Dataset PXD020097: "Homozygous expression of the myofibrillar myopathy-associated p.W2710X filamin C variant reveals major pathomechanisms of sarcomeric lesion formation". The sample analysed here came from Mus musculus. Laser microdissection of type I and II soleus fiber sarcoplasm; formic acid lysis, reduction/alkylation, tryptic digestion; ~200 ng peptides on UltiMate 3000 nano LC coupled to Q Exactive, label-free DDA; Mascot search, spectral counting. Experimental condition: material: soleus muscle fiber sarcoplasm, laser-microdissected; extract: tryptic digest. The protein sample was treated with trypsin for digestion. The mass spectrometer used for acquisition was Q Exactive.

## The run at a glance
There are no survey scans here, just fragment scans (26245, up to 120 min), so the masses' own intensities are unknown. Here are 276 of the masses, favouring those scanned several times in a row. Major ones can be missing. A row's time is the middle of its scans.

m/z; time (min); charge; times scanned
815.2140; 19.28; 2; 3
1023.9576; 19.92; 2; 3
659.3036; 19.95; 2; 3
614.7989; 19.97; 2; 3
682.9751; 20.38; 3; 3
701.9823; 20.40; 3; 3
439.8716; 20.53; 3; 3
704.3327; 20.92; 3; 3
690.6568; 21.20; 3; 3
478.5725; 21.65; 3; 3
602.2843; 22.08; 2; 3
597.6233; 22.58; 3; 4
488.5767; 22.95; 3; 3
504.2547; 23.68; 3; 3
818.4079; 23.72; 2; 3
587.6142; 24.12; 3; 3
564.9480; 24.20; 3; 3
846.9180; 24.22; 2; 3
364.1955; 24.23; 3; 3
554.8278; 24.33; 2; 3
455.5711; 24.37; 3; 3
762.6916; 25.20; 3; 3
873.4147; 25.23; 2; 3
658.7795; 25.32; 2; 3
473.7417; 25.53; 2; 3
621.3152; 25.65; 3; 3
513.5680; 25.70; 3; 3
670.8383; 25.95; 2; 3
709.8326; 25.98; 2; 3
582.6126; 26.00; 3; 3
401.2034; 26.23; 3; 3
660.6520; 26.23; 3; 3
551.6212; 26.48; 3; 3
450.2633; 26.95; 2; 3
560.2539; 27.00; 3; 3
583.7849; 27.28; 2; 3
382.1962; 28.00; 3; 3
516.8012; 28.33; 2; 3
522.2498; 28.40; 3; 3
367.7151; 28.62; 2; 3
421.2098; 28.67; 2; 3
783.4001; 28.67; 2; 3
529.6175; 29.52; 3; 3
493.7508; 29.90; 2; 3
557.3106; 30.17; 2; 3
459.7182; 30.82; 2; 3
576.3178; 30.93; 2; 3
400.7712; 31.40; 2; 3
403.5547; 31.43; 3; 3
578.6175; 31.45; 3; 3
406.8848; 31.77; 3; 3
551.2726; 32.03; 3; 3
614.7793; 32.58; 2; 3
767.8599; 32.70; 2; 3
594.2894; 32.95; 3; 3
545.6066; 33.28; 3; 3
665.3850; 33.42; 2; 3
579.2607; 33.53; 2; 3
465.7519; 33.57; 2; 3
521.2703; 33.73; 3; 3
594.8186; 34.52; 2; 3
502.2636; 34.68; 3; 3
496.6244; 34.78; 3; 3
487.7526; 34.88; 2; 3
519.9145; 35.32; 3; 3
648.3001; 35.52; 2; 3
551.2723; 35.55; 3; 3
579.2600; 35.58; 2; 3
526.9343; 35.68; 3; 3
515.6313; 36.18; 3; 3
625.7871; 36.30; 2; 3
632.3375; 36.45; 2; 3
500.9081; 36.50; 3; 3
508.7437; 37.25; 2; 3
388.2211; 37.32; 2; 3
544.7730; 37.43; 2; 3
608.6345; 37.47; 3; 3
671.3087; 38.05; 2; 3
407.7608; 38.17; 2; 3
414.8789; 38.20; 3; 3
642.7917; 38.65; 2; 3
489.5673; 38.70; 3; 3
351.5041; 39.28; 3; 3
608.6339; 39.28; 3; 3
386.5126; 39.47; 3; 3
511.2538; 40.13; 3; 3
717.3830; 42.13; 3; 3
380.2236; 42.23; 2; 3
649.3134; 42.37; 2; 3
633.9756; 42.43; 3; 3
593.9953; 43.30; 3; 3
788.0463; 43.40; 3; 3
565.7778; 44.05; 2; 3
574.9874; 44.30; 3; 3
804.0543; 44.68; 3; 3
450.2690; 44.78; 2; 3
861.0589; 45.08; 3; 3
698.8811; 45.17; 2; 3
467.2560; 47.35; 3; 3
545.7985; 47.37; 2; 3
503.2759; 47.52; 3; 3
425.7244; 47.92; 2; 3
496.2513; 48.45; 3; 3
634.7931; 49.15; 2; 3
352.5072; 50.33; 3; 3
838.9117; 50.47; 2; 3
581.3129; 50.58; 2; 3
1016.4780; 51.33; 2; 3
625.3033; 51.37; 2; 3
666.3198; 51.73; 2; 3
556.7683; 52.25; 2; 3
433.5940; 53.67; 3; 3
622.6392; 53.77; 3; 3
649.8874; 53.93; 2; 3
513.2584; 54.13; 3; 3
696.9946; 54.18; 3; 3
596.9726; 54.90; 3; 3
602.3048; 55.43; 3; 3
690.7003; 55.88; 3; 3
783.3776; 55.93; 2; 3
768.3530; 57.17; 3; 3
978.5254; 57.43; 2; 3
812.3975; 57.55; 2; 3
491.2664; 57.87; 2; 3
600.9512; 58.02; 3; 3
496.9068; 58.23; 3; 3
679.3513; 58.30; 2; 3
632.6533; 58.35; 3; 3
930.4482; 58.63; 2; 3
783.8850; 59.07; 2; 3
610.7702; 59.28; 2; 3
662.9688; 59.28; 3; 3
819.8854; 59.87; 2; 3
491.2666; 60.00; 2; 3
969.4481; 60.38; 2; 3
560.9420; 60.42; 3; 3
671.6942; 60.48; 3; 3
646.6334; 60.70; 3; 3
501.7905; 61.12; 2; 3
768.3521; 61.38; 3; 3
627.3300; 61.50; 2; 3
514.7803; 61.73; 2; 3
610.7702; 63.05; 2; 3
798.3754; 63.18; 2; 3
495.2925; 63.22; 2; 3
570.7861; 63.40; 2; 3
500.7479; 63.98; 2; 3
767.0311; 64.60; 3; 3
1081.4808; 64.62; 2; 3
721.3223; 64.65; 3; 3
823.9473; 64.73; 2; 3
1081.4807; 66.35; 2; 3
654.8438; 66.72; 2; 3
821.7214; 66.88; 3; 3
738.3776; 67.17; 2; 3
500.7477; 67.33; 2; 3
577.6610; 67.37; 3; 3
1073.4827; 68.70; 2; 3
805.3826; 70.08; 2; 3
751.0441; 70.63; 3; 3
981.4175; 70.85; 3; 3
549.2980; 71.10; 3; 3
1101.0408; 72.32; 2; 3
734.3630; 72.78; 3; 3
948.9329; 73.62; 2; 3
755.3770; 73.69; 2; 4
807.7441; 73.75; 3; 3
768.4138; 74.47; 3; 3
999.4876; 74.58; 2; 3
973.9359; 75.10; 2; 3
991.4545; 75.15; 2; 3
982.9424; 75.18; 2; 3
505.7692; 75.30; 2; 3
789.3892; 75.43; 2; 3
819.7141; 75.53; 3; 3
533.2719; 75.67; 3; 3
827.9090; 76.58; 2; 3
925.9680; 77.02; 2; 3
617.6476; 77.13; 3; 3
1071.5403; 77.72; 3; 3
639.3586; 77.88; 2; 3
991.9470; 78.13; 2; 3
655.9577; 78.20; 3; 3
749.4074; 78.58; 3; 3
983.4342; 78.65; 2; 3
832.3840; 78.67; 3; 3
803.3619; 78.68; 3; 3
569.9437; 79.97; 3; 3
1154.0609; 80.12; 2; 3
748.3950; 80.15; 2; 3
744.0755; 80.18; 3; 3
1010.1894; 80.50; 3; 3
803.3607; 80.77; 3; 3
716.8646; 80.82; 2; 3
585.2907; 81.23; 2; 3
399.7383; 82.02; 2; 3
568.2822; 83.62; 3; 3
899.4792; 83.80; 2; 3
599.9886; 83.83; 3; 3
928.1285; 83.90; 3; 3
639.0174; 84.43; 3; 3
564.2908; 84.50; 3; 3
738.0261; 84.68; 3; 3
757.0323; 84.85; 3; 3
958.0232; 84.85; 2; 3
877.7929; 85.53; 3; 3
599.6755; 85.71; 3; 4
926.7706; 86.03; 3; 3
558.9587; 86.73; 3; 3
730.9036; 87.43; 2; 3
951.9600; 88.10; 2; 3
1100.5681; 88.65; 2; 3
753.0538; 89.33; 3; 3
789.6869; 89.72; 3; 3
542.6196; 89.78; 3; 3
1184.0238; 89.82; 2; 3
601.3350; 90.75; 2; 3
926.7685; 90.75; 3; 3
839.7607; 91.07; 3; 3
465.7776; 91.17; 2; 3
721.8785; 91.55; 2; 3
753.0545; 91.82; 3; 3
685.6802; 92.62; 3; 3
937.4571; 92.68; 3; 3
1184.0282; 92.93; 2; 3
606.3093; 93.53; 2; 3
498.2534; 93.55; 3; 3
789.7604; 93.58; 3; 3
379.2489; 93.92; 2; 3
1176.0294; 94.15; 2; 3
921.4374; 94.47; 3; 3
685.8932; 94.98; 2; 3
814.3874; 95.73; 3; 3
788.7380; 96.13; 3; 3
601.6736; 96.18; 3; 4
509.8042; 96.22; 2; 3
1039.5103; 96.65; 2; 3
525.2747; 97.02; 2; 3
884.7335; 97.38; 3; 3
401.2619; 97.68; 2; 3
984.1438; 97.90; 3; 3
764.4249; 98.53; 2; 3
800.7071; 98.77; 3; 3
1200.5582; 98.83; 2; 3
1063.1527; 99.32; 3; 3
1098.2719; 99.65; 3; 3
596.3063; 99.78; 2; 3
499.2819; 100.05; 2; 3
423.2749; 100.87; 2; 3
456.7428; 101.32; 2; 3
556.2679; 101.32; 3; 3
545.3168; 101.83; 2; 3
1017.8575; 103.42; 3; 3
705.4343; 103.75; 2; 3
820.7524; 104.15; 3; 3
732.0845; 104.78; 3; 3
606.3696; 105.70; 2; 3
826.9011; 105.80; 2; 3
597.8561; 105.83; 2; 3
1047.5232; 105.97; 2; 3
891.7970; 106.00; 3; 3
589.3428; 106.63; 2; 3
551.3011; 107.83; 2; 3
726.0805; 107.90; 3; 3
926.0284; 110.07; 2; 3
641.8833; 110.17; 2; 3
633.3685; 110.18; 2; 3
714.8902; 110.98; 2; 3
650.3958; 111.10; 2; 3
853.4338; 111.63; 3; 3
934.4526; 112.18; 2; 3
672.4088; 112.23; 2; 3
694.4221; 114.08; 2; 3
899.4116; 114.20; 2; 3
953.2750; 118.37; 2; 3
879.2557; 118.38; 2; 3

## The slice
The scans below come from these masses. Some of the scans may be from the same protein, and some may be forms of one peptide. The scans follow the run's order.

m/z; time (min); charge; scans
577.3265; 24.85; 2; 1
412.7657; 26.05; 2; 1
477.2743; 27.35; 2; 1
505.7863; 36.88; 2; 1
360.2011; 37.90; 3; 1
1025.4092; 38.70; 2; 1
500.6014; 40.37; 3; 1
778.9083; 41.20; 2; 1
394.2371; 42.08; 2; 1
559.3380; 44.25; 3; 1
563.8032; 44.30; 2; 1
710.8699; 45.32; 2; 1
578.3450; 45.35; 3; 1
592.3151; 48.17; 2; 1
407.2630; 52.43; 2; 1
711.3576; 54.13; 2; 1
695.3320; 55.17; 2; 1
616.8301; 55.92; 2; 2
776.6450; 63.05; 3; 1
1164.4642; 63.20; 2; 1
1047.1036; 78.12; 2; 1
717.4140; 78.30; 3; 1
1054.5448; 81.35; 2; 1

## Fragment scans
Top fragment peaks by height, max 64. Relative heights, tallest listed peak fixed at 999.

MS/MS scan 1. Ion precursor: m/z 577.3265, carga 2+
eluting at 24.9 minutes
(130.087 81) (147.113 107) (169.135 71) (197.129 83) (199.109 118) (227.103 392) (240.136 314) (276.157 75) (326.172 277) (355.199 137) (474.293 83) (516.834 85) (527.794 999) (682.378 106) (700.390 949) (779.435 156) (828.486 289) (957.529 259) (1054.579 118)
Rank 1: VPEKPEVVEK (prob. 99%)
Protein: Titin (Ttn, A2ASS6)
Annotated peaks: 527.794 (y9(2+)); 700.390 (y6); 227.103 (int(PE)); 828.486 (y7); 326.172 (b3); 957.529 (y8); 779.435 (b7); 355.199 (int(PEK)); 1054.579 (y9); 199.109 (int(PE-CO)); 147.113 (y1); 682.378 (y6-H2O); 197.129 (b2); 474.293 (y4); 130.087 (y1-NH3); 276.157 (y2); 169.135 (a2)

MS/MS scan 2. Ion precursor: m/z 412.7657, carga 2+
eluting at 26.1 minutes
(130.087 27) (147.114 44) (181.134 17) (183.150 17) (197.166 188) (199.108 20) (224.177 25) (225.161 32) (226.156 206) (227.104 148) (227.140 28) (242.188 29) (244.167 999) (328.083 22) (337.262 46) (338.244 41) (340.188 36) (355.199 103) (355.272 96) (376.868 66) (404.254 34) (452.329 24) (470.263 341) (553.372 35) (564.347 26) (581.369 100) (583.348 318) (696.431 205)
Rank 1: KLLPEPK (prob. 99%)
Protein: Titin (Ttn, A2ASS6)
Annotated peaks: 244.167 (y2); 470.263 (y4); 583.348 (y5); 226.156 (y2-H2O); 696.431 (y6); 227.104 (int(PE)); 355.199 (y3-H2O); 581.369 (b5); 355.272 (b3); 337.262 (b3-H2O); 147.114 (y1); 338.244 (b3-NH3); 340.188 (int(LPE)); 553.372 (a5); 404.254 (parent-NH3(2+)); 225.161 (b2-NH3); 242.188 (b2); 227.140 (y2-NH3); 130.087 (y1-NH3); 564.347 (b5-NH3); 224.177 (b2-H2O); 452.329 (b4); 199.108 (int(PE-CO))

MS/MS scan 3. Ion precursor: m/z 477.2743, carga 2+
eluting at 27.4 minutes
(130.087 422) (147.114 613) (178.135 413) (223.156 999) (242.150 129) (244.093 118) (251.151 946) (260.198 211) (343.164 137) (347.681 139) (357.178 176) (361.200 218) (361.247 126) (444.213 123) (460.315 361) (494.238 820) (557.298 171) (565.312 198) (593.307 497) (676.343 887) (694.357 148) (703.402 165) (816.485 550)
Rank 1: HLQDVTLK (prob. 99%)
Protein: Titin (Ttn, A2ASS6)
Annotated peaks: 223.156 (a2); 251.151 (b2); 676.343 (b6-H2O); 494.238 (b4); 147.114 (y1); 816.485 (y7); 593.307 (b5); 130.087 (y1-NH3); 460.315 (y4); 361.200 (b3-H2O); 260.198 (y2); 565.312 (a5); 357.178 (int(LQD)); 703.402 (y6); 694.357 (b6); 347.681 (b6(2+)); 343.164 (int(QDV)); 242.150 (int(LQ)); 361.247 (y3); 444.213 (int(QDVT)); 244.093 (int(QD))

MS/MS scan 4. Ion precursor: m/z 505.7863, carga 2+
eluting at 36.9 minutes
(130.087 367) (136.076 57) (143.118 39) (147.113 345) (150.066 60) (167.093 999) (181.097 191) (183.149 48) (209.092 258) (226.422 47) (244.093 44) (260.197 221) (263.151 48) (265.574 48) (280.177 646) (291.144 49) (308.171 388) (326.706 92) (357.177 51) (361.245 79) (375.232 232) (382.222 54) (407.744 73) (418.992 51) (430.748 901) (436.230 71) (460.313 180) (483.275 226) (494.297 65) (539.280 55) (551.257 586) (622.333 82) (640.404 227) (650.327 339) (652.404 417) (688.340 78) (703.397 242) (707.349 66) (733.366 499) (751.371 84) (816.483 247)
Against scan 3, this peptide measures about 57.02 Da heavier. Shared peaks include scan 3's y1, y2, y3, y4, y6 and y7. Moved by the same mass: scan 3's b2 to 308.171, b4 to 551.257, b5 to 650.327, b6 to 751.371.
Rank 1: [Carbamidomethyl]-HLQDVTLK (prob. 55%); H[Carbamidomethyl]LQDVTLK (prob. 35%)
Protein: Titin (Ttn, A2ASS6)
Annotated peaks for the first candidate: 167.093 (a1); 280.177 (a2); 551.257 (b4); 733.366 (b6-H2O); 308.171 (b2); 130.087 (y1-NH3); 147.113 (y1); 650.327 (b5); 816.483 (y7); 703.397 (y6); 260.197 (y2); 460.313 (y4); 751.371 (b6); 622.333 (a5); 361.245 (y3); 436.230 (b3); 357.177 (int(LQD)); 244.093 (int(QD))

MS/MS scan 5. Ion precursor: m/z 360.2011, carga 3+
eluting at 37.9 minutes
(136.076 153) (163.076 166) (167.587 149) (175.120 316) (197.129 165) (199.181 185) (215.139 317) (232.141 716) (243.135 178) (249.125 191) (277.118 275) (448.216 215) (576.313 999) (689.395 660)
Rank 1: FELIKDGTR (prob. 98%)
Protein: Titin (Ttn, A2ASS6)
Annotated peaks: 576.313 (y5); 689.395 (y6); 215.139 (int(EL-CO)); 175.120 (y1); 277.118 (b2); 448.216 (y4); 249.125 (a2); 243.135 (int(EL))

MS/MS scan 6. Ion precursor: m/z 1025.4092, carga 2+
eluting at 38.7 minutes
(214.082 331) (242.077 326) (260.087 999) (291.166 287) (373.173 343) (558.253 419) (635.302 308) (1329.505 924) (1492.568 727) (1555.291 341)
Rank 1: [Carbamidomethyl]-SDIGQYTC[Carbamidomethyl]DC[Carbamidomethyl]GTDQTSGK (prob. 40%)
Protein: Titin (Ttn, A2ASS6), if the peptide is right
Annotated peaks: 260.087 (b2); 1329.505 (y12); 1492.568 (y13); 558.253 (b5); 373.173 (b3); 242.077 (b2-H2O); 635.302 (y6); 291.166 (y3)

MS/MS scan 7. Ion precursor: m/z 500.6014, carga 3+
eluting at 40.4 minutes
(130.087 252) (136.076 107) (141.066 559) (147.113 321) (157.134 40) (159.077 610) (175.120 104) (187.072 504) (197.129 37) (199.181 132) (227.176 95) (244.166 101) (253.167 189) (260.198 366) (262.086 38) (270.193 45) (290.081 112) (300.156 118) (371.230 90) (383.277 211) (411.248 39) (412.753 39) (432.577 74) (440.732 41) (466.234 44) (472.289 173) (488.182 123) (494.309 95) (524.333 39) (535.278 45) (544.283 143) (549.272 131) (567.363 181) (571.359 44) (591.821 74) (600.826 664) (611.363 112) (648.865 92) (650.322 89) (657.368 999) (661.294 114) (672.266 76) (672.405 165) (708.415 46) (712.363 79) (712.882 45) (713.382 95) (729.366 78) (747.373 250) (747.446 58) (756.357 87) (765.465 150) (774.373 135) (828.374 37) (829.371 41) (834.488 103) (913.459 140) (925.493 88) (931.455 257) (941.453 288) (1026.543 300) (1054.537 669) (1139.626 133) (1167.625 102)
Rank 1: GELLRPSPTC[Carbamidomethyl]EIK (prob. 99%)
Protein: Titin (Ttn, A2ASS6)
Annotated peaks: 657.368 (y11(2+)); 600.826 (y10(2+)); 159.077 (a2); 187.072 (b2); 260.198 (y2); 147.113 (y1); 931.455 (y8); 130.087 (y1-NH3); 747.373 (y6); 383.277 (int(LLR)); 544.283 (y9(2+)); 199.181 (int(LL-CO)); 549.272 (y4); 488.182 (int(PTC[Carbamidomethyl]E)); 300.156 (b3); 290.081 (int(C[Carbamidomethyl]E)); 713.382 (y12-NH3(2+)); 227.176 (int(LL)); 371.230 (y3-H2O); 650.322 (y5); 729.366 (y6-H2O); 672.266 (int(PSPTC[Carbamidomethyl]E)); 591.821 (y10-H2O(2+)); 535.278 (y9-H2O(2+)); 270.193 (int(LR)); 712.882 (y12-H2O(2+)); 466.234 (y8(2+)); 262.086 (int(TC[Carbamidomethyl]))

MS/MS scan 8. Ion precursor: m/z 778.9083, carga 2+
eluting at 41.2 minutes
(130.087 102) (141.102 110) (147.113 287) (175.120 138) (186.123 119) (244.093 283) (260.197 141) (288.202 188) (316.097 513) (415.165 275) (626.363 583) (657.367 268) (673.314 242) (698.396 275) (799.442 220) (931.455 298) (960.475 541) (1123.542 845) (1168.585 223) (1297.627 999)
Rank 1: [Carbamidomethyl]-GELLRPSPTC[Carbamidomethyl]EIK (prob. 35%)
Protein: Titin (Ttn, A2ASS6), if the peptide is right
Annotated peaks: 1297.627 (b11); 626.363 (b5); 931.455 (y8); 147.113 (y1); 244.093 (b2); 657.367 (y11(2+)); 1168.585 (b10); 260.197 (y2); 130.087 (y1-NH3)

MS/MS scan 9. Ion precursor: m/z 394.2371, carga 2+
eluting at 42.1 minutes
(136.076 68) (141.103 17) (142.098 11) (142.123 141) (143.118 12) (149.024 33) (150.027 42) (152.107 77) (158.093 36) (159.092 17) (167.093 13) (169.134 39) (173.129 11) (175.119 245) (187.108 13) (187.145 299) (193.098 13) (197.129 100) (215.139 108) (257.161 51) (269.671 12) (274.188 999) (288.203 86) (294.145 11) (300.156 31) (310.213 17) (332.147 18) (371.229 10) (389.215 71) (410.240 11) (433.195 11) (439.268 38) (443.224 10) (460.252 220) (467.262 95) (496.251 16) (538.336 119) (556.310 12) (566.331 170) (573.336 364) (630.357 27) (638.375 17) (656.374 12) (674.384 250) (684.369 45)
Rank 1: LTIADVR (prob. 99%)
Protein: Titin (Ttn, A2ASS6)
Annotated peaks: 274.188 (y2); 573.336 (y5); 187.145 (a2); 674.384 (y6); 175.119 (y1); 460.252 (y4); 215.139 (b2); 197.129 (b2-H2O); 389.215 (y3); 257.161 (y2-NH3); 158.093 (y1-NH3); 300.156 (int(IAD)); 310.213 (b3-H2O); 556.310 (y5-NH3); 656.374 (y6-H2O); 443.224 (y4-NH3)

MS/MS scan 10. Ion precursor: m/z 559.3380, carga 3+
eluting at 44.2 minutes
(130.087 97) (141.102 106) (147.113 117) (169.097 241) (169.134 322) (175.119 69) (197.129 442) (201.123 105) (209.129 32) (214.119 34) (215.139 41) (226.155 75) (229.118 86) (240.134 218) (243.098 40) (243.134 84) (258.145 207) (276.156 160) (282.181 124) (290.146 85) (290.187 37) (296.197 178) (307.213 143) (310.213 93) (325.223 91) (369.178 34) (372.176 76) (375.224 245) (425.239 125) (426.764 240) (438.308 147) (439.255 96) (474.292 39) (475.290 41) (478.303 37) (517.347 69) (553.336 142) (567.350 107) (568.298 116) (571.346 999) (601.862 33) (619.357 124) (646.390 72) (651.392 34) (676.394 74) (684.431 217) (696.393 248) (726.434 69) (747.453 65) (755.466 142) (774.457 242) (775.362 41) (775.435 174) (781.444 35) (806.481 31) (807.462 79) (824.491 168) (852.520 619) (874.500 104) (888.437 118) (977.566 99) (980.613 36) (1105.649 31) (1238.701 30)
Rank 1: KPVIEEKPAIPVVEK (prob. 99%)
Protein: Titin (Ttn, A2ASS6)
Annotated peaks: 571.346 (y5); 852.520 (y8); 197.129 (int(PV)); 169.134 (int(PV-CO)); 696.393 (b6); 375.224 (y3); 774.457 (y14(2+)); 169.097 (int(PA)); 426.764 (y8(2+)); 684.431 (y6); 258.145 (y2-H2O); 296.197 (int(PVV)); 824.491 (b7); 276.156 (y2); 438.308 (b4); 307.213 (b3-H2O); 755.466 (y7); 553.336 (b10(2+)); 425.239 (int(PVVE)); 282.181 (int(PAI)); 147.113 (y1); 568.298 (int(PVIEE)); 567.350 (b5); 141.102 (int(PA-CO)); 201.123 (int(VE-CO)); 130.087 (y1-NH3); 439.255 (int(PVIE)); 310.213 (int(PVI)); 325.223 (b3); 229.118 (int(VE)); 243.134 (int(IE)); 807.462 (b7-NH3); 372.176 (int(IEE)); 226.155 (b2); 676.394 (y12(2+)); 215.139 (int(IE-CO)); 474.292 (y4); 478.303 (int(PAIPV)); 980.613 (y9); 651.392 (b12(2+)); 601.862 (b11(2+)); 209.129 (b2-NH3); 806.481 (b7-H2O); 1238.701 (y11)

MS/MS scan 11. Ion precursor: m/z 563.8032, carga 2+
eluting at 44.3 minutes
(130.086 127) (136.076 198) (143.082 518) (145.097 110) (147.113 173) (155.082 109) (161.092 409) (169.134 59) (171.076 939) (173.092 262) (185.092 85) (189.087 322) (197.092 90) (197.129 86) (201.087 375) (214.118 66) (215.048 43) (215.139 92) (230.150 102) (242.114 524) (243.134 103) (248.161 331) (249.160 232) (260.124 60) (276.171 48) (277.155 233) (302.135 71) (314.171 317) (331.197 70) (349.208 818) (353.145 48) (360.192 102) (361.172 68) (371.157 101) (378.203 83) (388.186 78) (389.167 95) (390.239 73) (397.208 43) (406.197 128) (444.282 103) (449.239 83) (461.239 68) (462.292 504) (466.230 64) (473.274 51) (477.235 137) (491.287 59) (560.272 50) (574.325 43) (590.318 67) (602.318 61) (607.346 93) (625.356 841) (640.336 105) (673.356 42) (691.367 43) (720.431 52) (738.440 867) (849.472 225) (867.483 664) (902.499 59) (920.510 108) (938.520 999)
Rank 1: STAELYLTTK (prob. 99%)
Protein: Titin (Ttn, A2ASS6)
Annotated peaks: 938.520 (y8); 171.076 (b2-H2O); 738.440 (y6); 625.356 (y5); 349.208 (y3); 867.483 (y7); 242.114 (b3-H2O); 462.292 (y4); 161.092 (a2); 201.087 (int(AE)); 248.161 (y2); 189.087 (b2); 314.171 (int(AEL)); 173.092 (int(TA)); 277.155 (int(LY)); 249.160 (int(LY-CO)); 849.472 (y7-H2O); 136.076 (imm Y); 147.113 (y1); 477.235 (int(AELY)); 406.197 (int(ELY)); 130.086 (y1-NH3); 145.097 (int(TA-CO)); 155.082 (int(TA-H2O)); 920.510 (y8-H2O); 444.282 (y4-H2O); 243.134 (int(EL)); 360.192 (int(YLT-H2O)); 230.150 (y2-H2O); 371.157 (b4-H2O); 389.167 (b4); 607.346 (y5-H2O); 215.139 (int(LT)); 197.129 (int(LT-H2O)); 378.203 (int(YLT)); 388.186 (int(ELY-H2O)); 390.239 (int(LYL)); 302.135 (int(TAE)); 331.197 (y3-H2O); 361.172 (a4); 260.124 (b3); 491.287 (int(LYLT)); 720.431 (y6-H2O)

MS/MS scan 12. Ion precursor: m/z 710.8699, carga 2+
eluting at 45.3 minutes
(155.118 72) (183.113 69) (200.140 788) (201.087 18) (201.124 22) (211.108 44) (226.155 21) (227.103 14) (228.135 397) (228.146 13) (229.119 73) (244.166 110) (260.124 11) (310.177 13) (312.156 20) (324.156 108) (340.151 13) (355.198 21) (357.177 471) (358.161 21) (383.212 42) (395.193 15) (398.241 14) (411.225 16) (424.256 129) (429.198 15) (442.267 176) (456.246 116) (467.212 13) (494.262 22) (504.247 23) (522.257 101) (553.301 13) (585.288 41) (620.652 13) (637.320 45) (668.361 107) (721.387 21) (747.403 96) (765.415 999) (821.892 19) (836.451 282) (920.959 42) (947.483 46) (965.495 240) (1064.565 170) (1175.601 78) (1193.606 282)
Rank 1: [Carbamidomethyl]-AVEVEAPPEPTPK (prob. 70%)
Protein: Titin (Ttn, A2ASS6), if the peptide is right
Annotated peaks: 765.415 (y7); 200.140 (a2); 357.177 (b3); 228.135 (b2); 1193.606 (y11); 836.451 (y8); 965.495 (y9); 442.267 (y4); 1064.565 (y10); 424.256 (y4-H2O); 456.246 (b4); 244.166 (y2); 324.156 (int(PPE)); 668.361 (y6); 522.257 (int(PPEPT)); 747.403 (y7-H2O); 1175.601 (y11-H2O); 229.119 (int(VE)); 947.483 (y9-H2O); 211.108 (int(VE-H2O)); 383.212 (y7(2+)); 585.288 (b5); 201.124 (int(VE-CO)); 226.155 (y2-H2O); 358.161 (int(EVE)); 201.087 (int(EA)); 395.193 (int(EAPP)); 429.198 (int(EVEA)); 227.103 (int(PE)); 340.151 (int(EVE-H2O)); 553.301 (y5-H2O)

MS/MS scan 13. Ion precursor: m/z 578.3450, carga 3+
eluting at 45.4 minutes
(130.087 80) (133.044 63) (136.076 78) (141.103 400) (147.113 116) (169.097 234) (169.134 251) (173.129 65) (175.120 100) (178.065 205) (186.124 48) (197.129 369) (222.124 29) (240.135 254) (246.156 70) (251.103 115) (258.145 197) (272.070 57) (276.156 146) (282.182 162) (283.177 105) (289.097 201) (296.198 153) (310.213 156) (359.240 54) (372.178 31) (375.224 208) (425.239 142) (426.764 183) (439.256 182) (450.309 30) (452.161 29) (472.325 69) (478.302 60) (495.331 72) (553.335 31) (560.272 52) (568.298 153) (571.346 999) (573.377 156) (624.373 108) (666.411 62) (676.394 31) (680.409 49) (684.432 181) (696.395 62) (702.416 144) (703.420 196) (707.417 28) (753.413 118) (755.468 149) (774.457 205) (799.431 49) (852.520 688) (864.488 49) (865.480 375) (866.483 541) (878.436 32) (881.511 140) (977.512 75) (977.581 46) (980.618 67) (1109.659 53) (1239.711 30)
Compared with scan 10, this peptide measures about 57.02 Da heavier. Recurring here: scan 10's y5, y6, y7, y8, y8(2+), y9, y12(2+) and y14(2+). Shifted by that mass: scan 10's b2 to 283.177, b4 to 495.331, b5 to 624.373, b6 to 753.413, b7 to 881.511.
Rank 1: [Carbamidomethyl]-KPVIEEKPAIPVVEK (prob. 80%); K[Carbamidomethyl]PVIEEKPAIPVVEK (prob. 10%)
Protein: Titin (Ttn, A2ASS6)
Annotated peaks for the first candidate: 571.346 (y5); 852.520 (y8); 141.103 (int(PA-CO)); 197.129 (int(PV)); 169.134 (int(PV-CO)); 169.097 (int(PA)); 375.224 (y3); 774.457 (y14(2+)); 258.145 (y2-H2O); 426.764 (y8(2+)); 439.256 (int(PVIE)); 684.432 (y6); 282.182 (int(PAI)); 310.213 (int(PVI)); 568.298 (int(PVIEE)); 296.198 (int(PVV)); 755.468 (y7); 276.156 (y2); 425.239 (int(PVVE)); 881.511 (b7); 753.413 (b6); 147.113 (y1); 624.373 (b5); 283.177 (b2); 130.087 (y1-NH3); 495.331 (b4); 980.618 (y9); 696.395 (int(PVIEEK)); 478.302 (b4-NH3); 1109.659 (y10); 864.488 (b7-NH3); 186.124 (b1); 676.394 (y12(2+)); 372.178 (int(IEE)); 553.335 (y5-H2O)

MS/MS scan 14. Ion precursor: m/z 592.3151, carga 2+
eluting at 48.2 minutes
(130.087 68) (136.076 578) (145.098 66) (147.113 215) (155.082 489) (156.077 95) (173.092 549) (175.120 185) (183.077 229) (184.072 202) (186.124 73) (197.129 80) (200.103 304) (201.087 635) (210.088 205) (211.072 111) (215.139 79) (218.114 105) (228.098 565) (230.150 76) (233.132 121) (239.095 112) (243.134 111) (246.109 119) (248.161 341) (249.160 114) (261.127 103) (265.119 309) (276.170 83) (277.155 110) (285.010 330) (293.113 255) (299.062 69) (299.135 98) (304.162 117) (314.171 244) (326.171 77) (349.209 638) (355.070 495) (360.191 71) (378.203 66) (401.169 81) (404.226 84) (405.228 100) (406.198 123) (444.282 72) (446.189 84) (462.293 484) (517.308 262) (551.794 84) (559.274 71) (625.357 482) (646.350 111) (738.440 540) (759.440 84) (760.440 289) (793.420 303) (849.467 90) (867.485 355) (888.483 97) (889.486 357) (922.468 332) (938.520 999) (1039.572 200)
Compared with scan 11, the neutral mass is about 57.02 Da heavier. The peaks in common include scan 11's y1, y2, y3, y4, y5, y6, y7 and y8. Moved by the same mass: that scan's b2 to 246.109, b4 to 446.189.
Rank 1: [Carbamidomethyl]-STAELYLTTK (prob. 85%)
Protein: Titin (Ttn, A2ASS6)
Annotated peaks: 938.520 (y8); 349.209 (y3); 201.087 (int(AE)); 136.076 (imm Y); 228.098 (b2-H2O); 173.092 (int(TA)); 738.440 (y6); 155.082 (int(TA-H2O)); 462.293 (y4); 625.357 (y5); 867.485 (y7); 248.161 (y2); 314.171 (int(AEL)); 183.077 (int(AE-H2O)); 147.113 (y1); 1039.572 (y9); 406.198 (int(ELY)); 246.109 (b2); 249.160 (int(LY-CO)); 243.134 (int(EL)); 277.155 (int(LY)); 218.114 (a2); 299.135 (b3-H2O); 849.467 (y7-H2O); 446.189 (b4); 197.129 (int(LT-H2O)); 215.139 (int(LT)); 230.150 (y2-H2O); 444.282 (y4-H2O); 559.274 (b5); 360.191 (int(YLT-H2O)); 130.087 (y1-NH3); 378.203 (int(YLT)); 145.098 (int(TA-CO))

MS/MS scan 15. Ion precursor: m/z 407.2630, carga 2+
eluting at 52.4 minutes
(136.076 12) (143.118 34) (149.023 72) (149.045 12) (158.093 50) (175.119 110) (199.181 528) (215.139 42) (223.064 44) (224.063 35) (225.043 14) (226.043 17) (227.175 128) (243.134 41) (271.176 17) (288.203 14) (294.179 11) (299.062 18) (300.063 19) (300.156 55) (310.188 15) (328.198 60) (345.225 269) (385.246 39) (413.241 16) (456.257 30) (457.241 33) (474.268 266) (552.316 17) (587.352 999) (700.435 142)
Rank 1: LIIEGIR (prob. 99%)
Protein: Titin (Ttn, A2ASS6) (or a close relative)
Annotated peaks: 587.352 (y5); 199.181 (a2); 345.225 (y3); 474.268 (y4); 700.435 (y6); 227.175 (b2); 175.119 (y1); 328.198 (y3-NH3); 300.156 (int(IEG)); 158.093 (y1-NH3); 215.139 (int(IE-CO)); 243.134 (int(IE)); 457.241 (y4-NH3); 456.257 (y4-H2O); 271.176 (y2-NH3); 413.241 (int(IIEG)); 288.203 (y2); 294.179 (y5(2+))

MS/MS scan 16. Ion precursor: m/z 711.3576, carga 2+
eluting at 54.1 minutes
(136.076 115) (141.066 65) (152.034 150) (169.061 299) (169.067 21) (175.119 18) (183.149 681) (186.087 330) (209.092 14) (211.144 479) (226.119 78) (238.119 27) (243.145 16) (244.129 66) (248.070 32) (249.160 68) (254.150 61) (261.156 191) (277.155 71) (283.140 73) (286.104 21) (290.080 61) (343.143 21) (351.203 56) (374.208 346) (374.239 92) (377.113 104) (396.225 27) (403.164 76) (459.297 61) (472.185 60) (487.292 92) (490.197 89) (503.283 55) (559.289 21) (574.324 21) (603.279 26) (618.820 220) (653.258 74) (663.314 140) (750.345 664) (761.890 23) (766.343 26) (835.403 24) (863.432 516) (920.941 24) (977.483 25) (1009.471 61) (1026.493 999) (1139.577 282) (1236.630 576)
Rank 1: GQPLYLSC[Carbamidomethyl]ELNK (prob. 99%)
Protein: Titin (Ttn, A2ASS6)
Annotated peaks: 1026.493 (y8); 183.149 (int(PL-CO)); 750.345 (y6); 1236.630 (y10); 863.432 (y7); 211.144 (int(PL)); 374.208 (int(PLY)); 186.087 (b2); 169.061 (b2-NH3); 1139.577 (y9); 618.820 (y10(2+)); 261.156 (y2); 663.314 (y5); 136.076 (imm Y); 377.113 (int(SC[Carbamidomethyl]E)); 374.239 (y3); 487.292 (int(PLYL)); 490.197 (int(LSC[Carbamidomethyl]E)); 226.119 (int(QP)); 403.164 (int(C[Carbamidomethyl]EL)); 283.140 (b3); 277.155 (int(LY)); 249.160 (int(LY-CO)); 244.129 (y2-NH3); 290.080 (int(C[Carbamidomethyl]E)); 1009.471 (y8-NH3); 503.283 (y4); 248.070 (int(SC[Carbamidomethyl])); 396.225 (b4); 574.324 (int(PLYLS)); 559.289 (b5); 243.145 (y2-H2O)

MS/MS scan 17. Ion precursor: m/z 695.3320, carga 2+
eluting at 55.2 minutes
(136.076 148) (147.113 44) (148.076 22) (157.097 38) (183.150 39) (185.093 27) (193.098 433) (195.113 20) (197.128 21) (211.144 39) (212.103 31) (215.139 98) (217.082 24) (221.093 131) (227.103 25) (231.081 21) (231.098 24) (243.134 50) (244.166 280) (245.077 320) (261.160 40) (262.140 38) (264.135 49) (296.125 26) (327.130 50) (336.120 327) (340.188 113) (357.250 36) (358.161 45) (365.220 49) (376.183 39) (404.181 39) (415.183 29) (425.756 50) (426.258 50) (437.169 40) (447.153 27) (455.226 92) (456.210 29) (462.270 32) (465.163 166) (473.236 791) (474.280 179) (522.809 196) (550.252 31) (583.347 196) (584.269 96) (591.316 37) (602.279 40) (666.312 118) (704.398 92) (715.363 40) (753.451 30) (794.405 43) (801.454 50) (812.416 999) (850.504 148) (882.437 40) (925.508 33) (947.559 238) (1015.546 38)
Rank 1: GYDEIPLEPNDK (prob. 99%)
Protein: Titin (Ttn, A2ASS6)
Annotated peaks: 812.416 (y7); 473.236 (y4); 193.098 (a2); 336.120 (b3); 245.077 (int(DE)); 465.163 (b4); 136.076 (imm Y); 221.093 (b2); 666.312 (int(PLEPND)); 340.188 (int(EIP)); 215.139 (int(EI-CO)); 584.269 (y5-H2O); 455.226 (y4-H2O); 327.130 (int(PND)); 243.134 (int(EI)); 358.161 (int(DEI)); 147.113 (y1); 794.405 (y7-H2O); 437.169 (a4); 602.279 (y5); 715.363 (y6); 376.183 (y3); 183.150 (int(IP-CO)); 211.144 (int(IP)); 262.140 (y2); 925.508 (y8); 212.103 (int(PN)); 456.210 (y4-NH3); 447.153 (b4-H2O); 227.103 (int(EP)); 217.082 (int(DE-CO))

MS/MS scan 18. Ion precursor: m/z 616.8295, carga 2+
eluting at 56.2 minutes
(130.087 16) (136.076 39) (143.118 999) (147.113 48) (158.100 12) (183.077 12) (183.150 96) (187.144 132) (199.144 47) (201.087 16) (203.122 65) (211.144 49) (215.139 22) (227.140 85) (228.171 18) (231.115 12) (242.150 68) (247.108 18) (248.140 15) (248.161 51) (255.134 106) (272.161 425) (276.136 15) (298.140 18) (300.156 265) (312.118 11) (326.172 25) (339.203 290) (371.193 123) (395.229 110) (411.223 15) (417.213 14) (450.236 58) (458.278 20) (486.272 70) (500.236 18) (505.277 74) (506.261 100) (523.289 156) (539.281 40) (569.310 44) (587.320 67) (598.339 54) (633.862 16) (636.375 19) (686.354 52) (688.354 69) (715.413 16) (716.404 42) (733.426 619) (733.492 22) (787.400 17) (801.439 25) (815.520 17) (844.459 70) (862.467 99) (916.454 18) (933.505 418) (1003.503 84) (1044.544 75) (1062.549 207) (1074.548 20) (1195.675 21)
Rank 1: [Carbamidomethyl]-IEAEPIQFTK (prob. 90%)
Protein: Titin (Ttn, A2ASS6)
Annotated peaks: 143.118 (a1); 733.426 (y6); 272.161 (a2); 933.505 (y8); 339.203 (int(PIQ)); 300.156 (b2); 1062.549 (y9); 523.289 (y4); 371.193 (b3); 395.229 (y3); 506.261 (y4-NH3); 862.467 (y7); 183.150 (int(PI-CO)); 1044.544 (y9-H2O); 505.277 (y4-H2O); 844.459 (y7-H2O); 486.272 (int(PIQF)); 242.150 (int(IQ)); 587.320 (int(PIQFT)); 248.161 (y2); 211.144 (int(PI)); 147.113 (y1); 716.404 (y6-NH3); 636.375 (y5); 500.236 (b4); 298.140 (int(AEP)); 715.413 (y6-H2O); 130.087 (y1-NH3); 201.087 (int(EA)); 411.223 (int(AEPI)); 276.136 (int(QF)); 248.140 (int(QF-CO)); 183.077 (int(EA-H2O))

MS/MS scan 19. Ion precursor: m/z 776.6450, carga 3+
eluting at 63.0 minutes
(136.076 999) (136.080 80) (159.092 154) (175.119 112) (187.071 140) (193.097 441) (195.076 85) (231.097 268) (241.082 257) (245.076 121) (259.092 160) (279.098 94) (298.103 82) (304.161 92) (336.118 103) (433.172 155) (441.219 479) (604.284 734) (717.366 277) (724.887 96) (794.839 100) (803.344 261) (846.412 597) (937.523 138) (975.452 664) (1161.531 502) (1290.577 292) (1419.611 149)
Rank 1: EEGYDEGEEEWEEIYHER (prob. 99%)
Protein: Titin (Ttn, A2ASS6)
Annotated peaks: 136.076 (imm Y); 604.284 (y4); 975.452 (y7); 846.412 (y6); 1161.531 (y8); 441.219 (y3); 1290.577 (y9); 717.366 (y5); 231.097 (a2); 803.344 (y12(2+)); 241.082 (b2-H2O); 259.092 (b2); 159.092 (imm W); 1419.611 (y10); 187.071 (int(EG)); 245.076 (int(DE)); 175.119 (y1); 336.118 (int(GYD)); 279.098 (int(YD)); 304.161 (y2); 298.103 (b3-H2O)

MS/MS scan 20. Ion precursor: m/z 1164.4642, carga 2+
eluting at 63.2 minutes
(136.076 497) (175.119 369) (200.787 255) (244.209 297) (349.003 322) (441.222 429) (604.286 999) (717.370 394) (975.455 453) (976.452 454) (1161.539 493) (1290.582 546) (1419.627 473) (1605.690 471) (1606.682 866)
The same neutral mass as scan 19, in a different charge state and at about the same time. The peaks in common include that scan's y1, y3, y4, y5, y7, y8, y9 and y10.
Rank 1: EEGYDEGEEEWEEIYHER (prob. 99%)
Protein: Titin (Ttn, A2ASS6)
Annotated peaks: 604.286 (y4); 1606.682 (y12 M+1); 1290.582 (y9); 136.076 (imm Y); 1161.539 (y8); 1419.627 (y10); 1605.690 (y12); 976.452 (y7 M+1); 975.455 (y7); 441.222 (y3); 717.370 (y5); 175.119 (y1)

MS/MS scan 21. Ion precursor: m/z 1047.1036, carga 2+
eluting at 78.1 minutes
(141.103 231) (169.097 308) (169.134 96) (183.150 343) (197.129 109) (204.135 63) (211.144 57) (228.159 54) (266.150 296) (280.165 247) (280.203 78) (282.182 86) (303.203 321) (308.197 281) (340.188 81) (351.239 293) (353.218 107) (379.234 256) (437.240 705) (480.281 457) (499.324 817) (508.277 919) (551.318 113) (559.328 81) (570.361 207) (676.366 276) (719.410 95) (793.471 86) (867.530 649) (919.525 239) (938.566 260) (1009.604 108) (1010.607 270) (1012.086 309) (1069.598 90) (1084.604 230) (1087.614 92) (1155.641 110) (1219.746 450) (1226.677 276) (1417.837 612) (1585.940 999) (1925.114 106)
Rank 1: APPIEPAPTPIAAPVTAPVVGK (prob. 99%)
Protein: Titin (Ttn, A2ASS6)
Annotated peaks: 1585.940 (y17); 508.277 (b5); 499.324 (y5); 437.240 (int(PPIE)); 867.530 (y9); 1417.837 (y15); 480.281 (a5); 1219.746 (y13); 183.150 (int(PI-CO)); 303.203 (y3); 169.097 (b2); 266.150 (b3); 351.239 (a4); 308.197 (int(PPI)); 1226.677 (b13); 676.366 (b7); 938.566 (y10); 379.234 (b4); 141.103 (a2); 1084.604 (b11); 570.361 (y6); 551.318 (int(PTPIAA)); 1155.641 (b12); 197.129 (int(PV)); 1009.604 (y11); 353.218 (int(PIAA)); 1925.114 (y20); 169.134 (int(PV-CO)); 282.182 (int(PIA)); 793.471 (y17(2+)); 340.188 (int(PIE)); 204.135 (y2); 211.144 (int(PI))

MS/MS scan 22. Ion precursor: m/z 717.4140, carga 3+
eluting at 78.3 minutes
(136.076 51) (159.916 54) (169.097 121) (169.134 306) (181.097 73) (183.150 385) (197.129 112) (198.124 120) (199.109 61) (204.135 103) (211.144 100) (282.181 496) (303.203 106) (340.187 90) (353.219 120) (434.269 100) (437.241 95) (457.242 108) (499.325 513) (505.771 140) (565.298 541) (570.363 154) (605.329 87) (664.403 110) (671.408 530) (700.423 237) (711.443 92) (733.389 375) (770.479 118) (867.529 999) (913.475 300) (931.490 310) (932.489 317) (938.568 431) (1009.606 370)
Rank 1: [Carbamidomethyl]-APPIEPAPTPIAAPVTAPVVGK (prob. 45%); APPIE[Carbamidomethyl]PAPTPIAAPVTAPVVGK (prob. 30%)
Protein: Titin (Ttn, A2ASS6), if the peptide is right
Annotated peaks for the first candidate: 867.529 (y9); 565.298 (b5); 671.408 (y7); 499.325 (y5); 282.181 (int(PIA)); 938.568 (y10); 183.150 (int(PI-CO)); 733.389 (b7); 1009.606 (y11); 932.489 (b9 M+1); 931.490 (b9); 169.134 (int(PV-CO)); 913.475 (b9-H2O); 700.423 (y15-H2O(2+)); 570.363 (y6); 169.097 (int(PA)); 353.219 (int(PIAA)); 198.124 (a2); 770.479 (y8); 197.129 (int(PV)); 303.203 (y3); 204.135 (y2); 211.144 (int(PI)); 434.269 (y9(2+)); 437.241 (int(PPIE)); 340.187 (int(PIE)); 605.329 (int(PPIEPA)); 181.097 (int(PT-H2O)); 199.109 (int(PT))

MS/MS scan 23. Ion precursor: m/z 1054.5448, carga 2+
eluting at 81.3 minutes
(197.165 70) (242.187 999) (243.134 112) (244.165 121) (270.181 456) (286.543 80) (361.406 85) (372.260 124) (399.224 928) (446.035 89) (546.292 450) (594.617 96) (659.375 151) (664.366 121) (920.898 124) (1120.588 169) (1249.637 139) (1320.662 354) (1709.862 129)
Rank 1: [Carbamidomethyl]-VIEFLEAEEVEVYEKPK (prob. 75%)
Protein: Titin (Ttn, A2ASS6), if the peptide is right
Annotated peaks: 242.187 (a2); 399.224 (b3); 270.181 (b2); 546.292 (b4); 1320.662 (y11); 1120.588 (y9); 659.375 (b5); 1249.637 (y10); 1709.862 (y14); 372.260 (y3); 664.366 (y5); 244.165 (y2); 243.134 (int(IE))

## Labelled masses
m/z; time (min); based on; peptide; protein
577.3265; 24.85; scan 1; VPEKPEVVEK; Ttn
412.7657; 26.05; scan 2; KLLPEPK; Ttn
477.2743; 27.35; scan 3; HLQDVTLK; Ttn
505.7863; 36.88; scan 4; [Carbamidomethyl]-HLQDVTLK (site uncertain); Ttn
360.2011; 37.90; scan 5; FELIKDGTR; Ttn
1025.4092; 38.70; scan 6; [Carbamidomethyl]-SDIGQYTC[Carbamidomethyl]DC[Carbamidomethyl]GTDQTSGK (only a guess); Ttn, if the peptide is right
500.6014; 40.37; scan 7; GELLRPSPTC[Carbamidomethyl]EIK; Ttn
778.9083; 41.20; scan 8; [Carbamidomethyl]-GELLRPSPTC[Carbamidomethyl]EIK (only a guess); Ttn, if the peptide is right
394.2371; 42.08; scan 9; LTIADVR; Ttn
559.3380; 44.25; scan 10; KPVIEEKPAIPVVEK; Ttn
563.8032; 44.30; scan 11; STAELYLTTK; Ttn
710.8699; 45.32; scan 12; [Carbamidomethyl]-AVEVEAPPEPTPK (uncertain); Ttn, if the peptide is right
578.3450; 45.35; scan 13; [Carbamidomethyl]-KPVIEEKPAIPVVEK (site uncertain); Ttn
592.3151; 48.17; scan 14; [Carbamidomethyl]-STAELYLTTK; Ttn
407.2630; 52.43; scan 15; LIIEGIR; Ttn (or a close relative)
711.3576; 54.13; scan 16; GQPLYLSC[Carbamidomethyl]ELNK; Ttn
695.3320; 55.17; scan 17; GYDEIPLEPNDK; Ttn
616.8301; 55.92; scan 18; [Carbamidomethyl]-IEAEPIQFTK; Ttn
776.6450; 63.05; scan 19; EEGYDEGEEEWEEIYHER; Ttn
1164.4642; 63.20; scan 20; EEGYDEGEEEWEEIYHER; Ttn
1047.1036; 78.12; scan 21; APPIEPAPTPIAAPVTAPVVGK; Ttn
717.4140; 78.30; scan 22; [Carbamidomethyl]-APPIEPAPTPIAAPVTAPVVGK (only a guess); Ttn, if the peptide is right
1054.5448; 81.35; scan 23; [Carbamidomethyl]-VIEFLEAEEVEVYEKPK (uncertain); Ttn, if the peptide is right

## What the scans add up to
- Scans 1, 2, 3, 4, 5, 7, 9, 10, 11, 13, 14, 15, 16, 17, 18, 19, 20 and 21: 14 peptides of Titin (Ttn, A2ASS6). These scans cover residues 9638-9645, 9689-9695, 9717-9726, 9805-9814, 10017-10034, 12441-12455, 12699-12708, 12725-12731, 12824-12845, 13016-13027, 13130-13141, 13222-13234, 13674-13682 and 13711-13717 of its 35213 residues. 1 of the peptides could also come from a close relative. Scans 6, 8, 12, 22 and 23 may belong here too.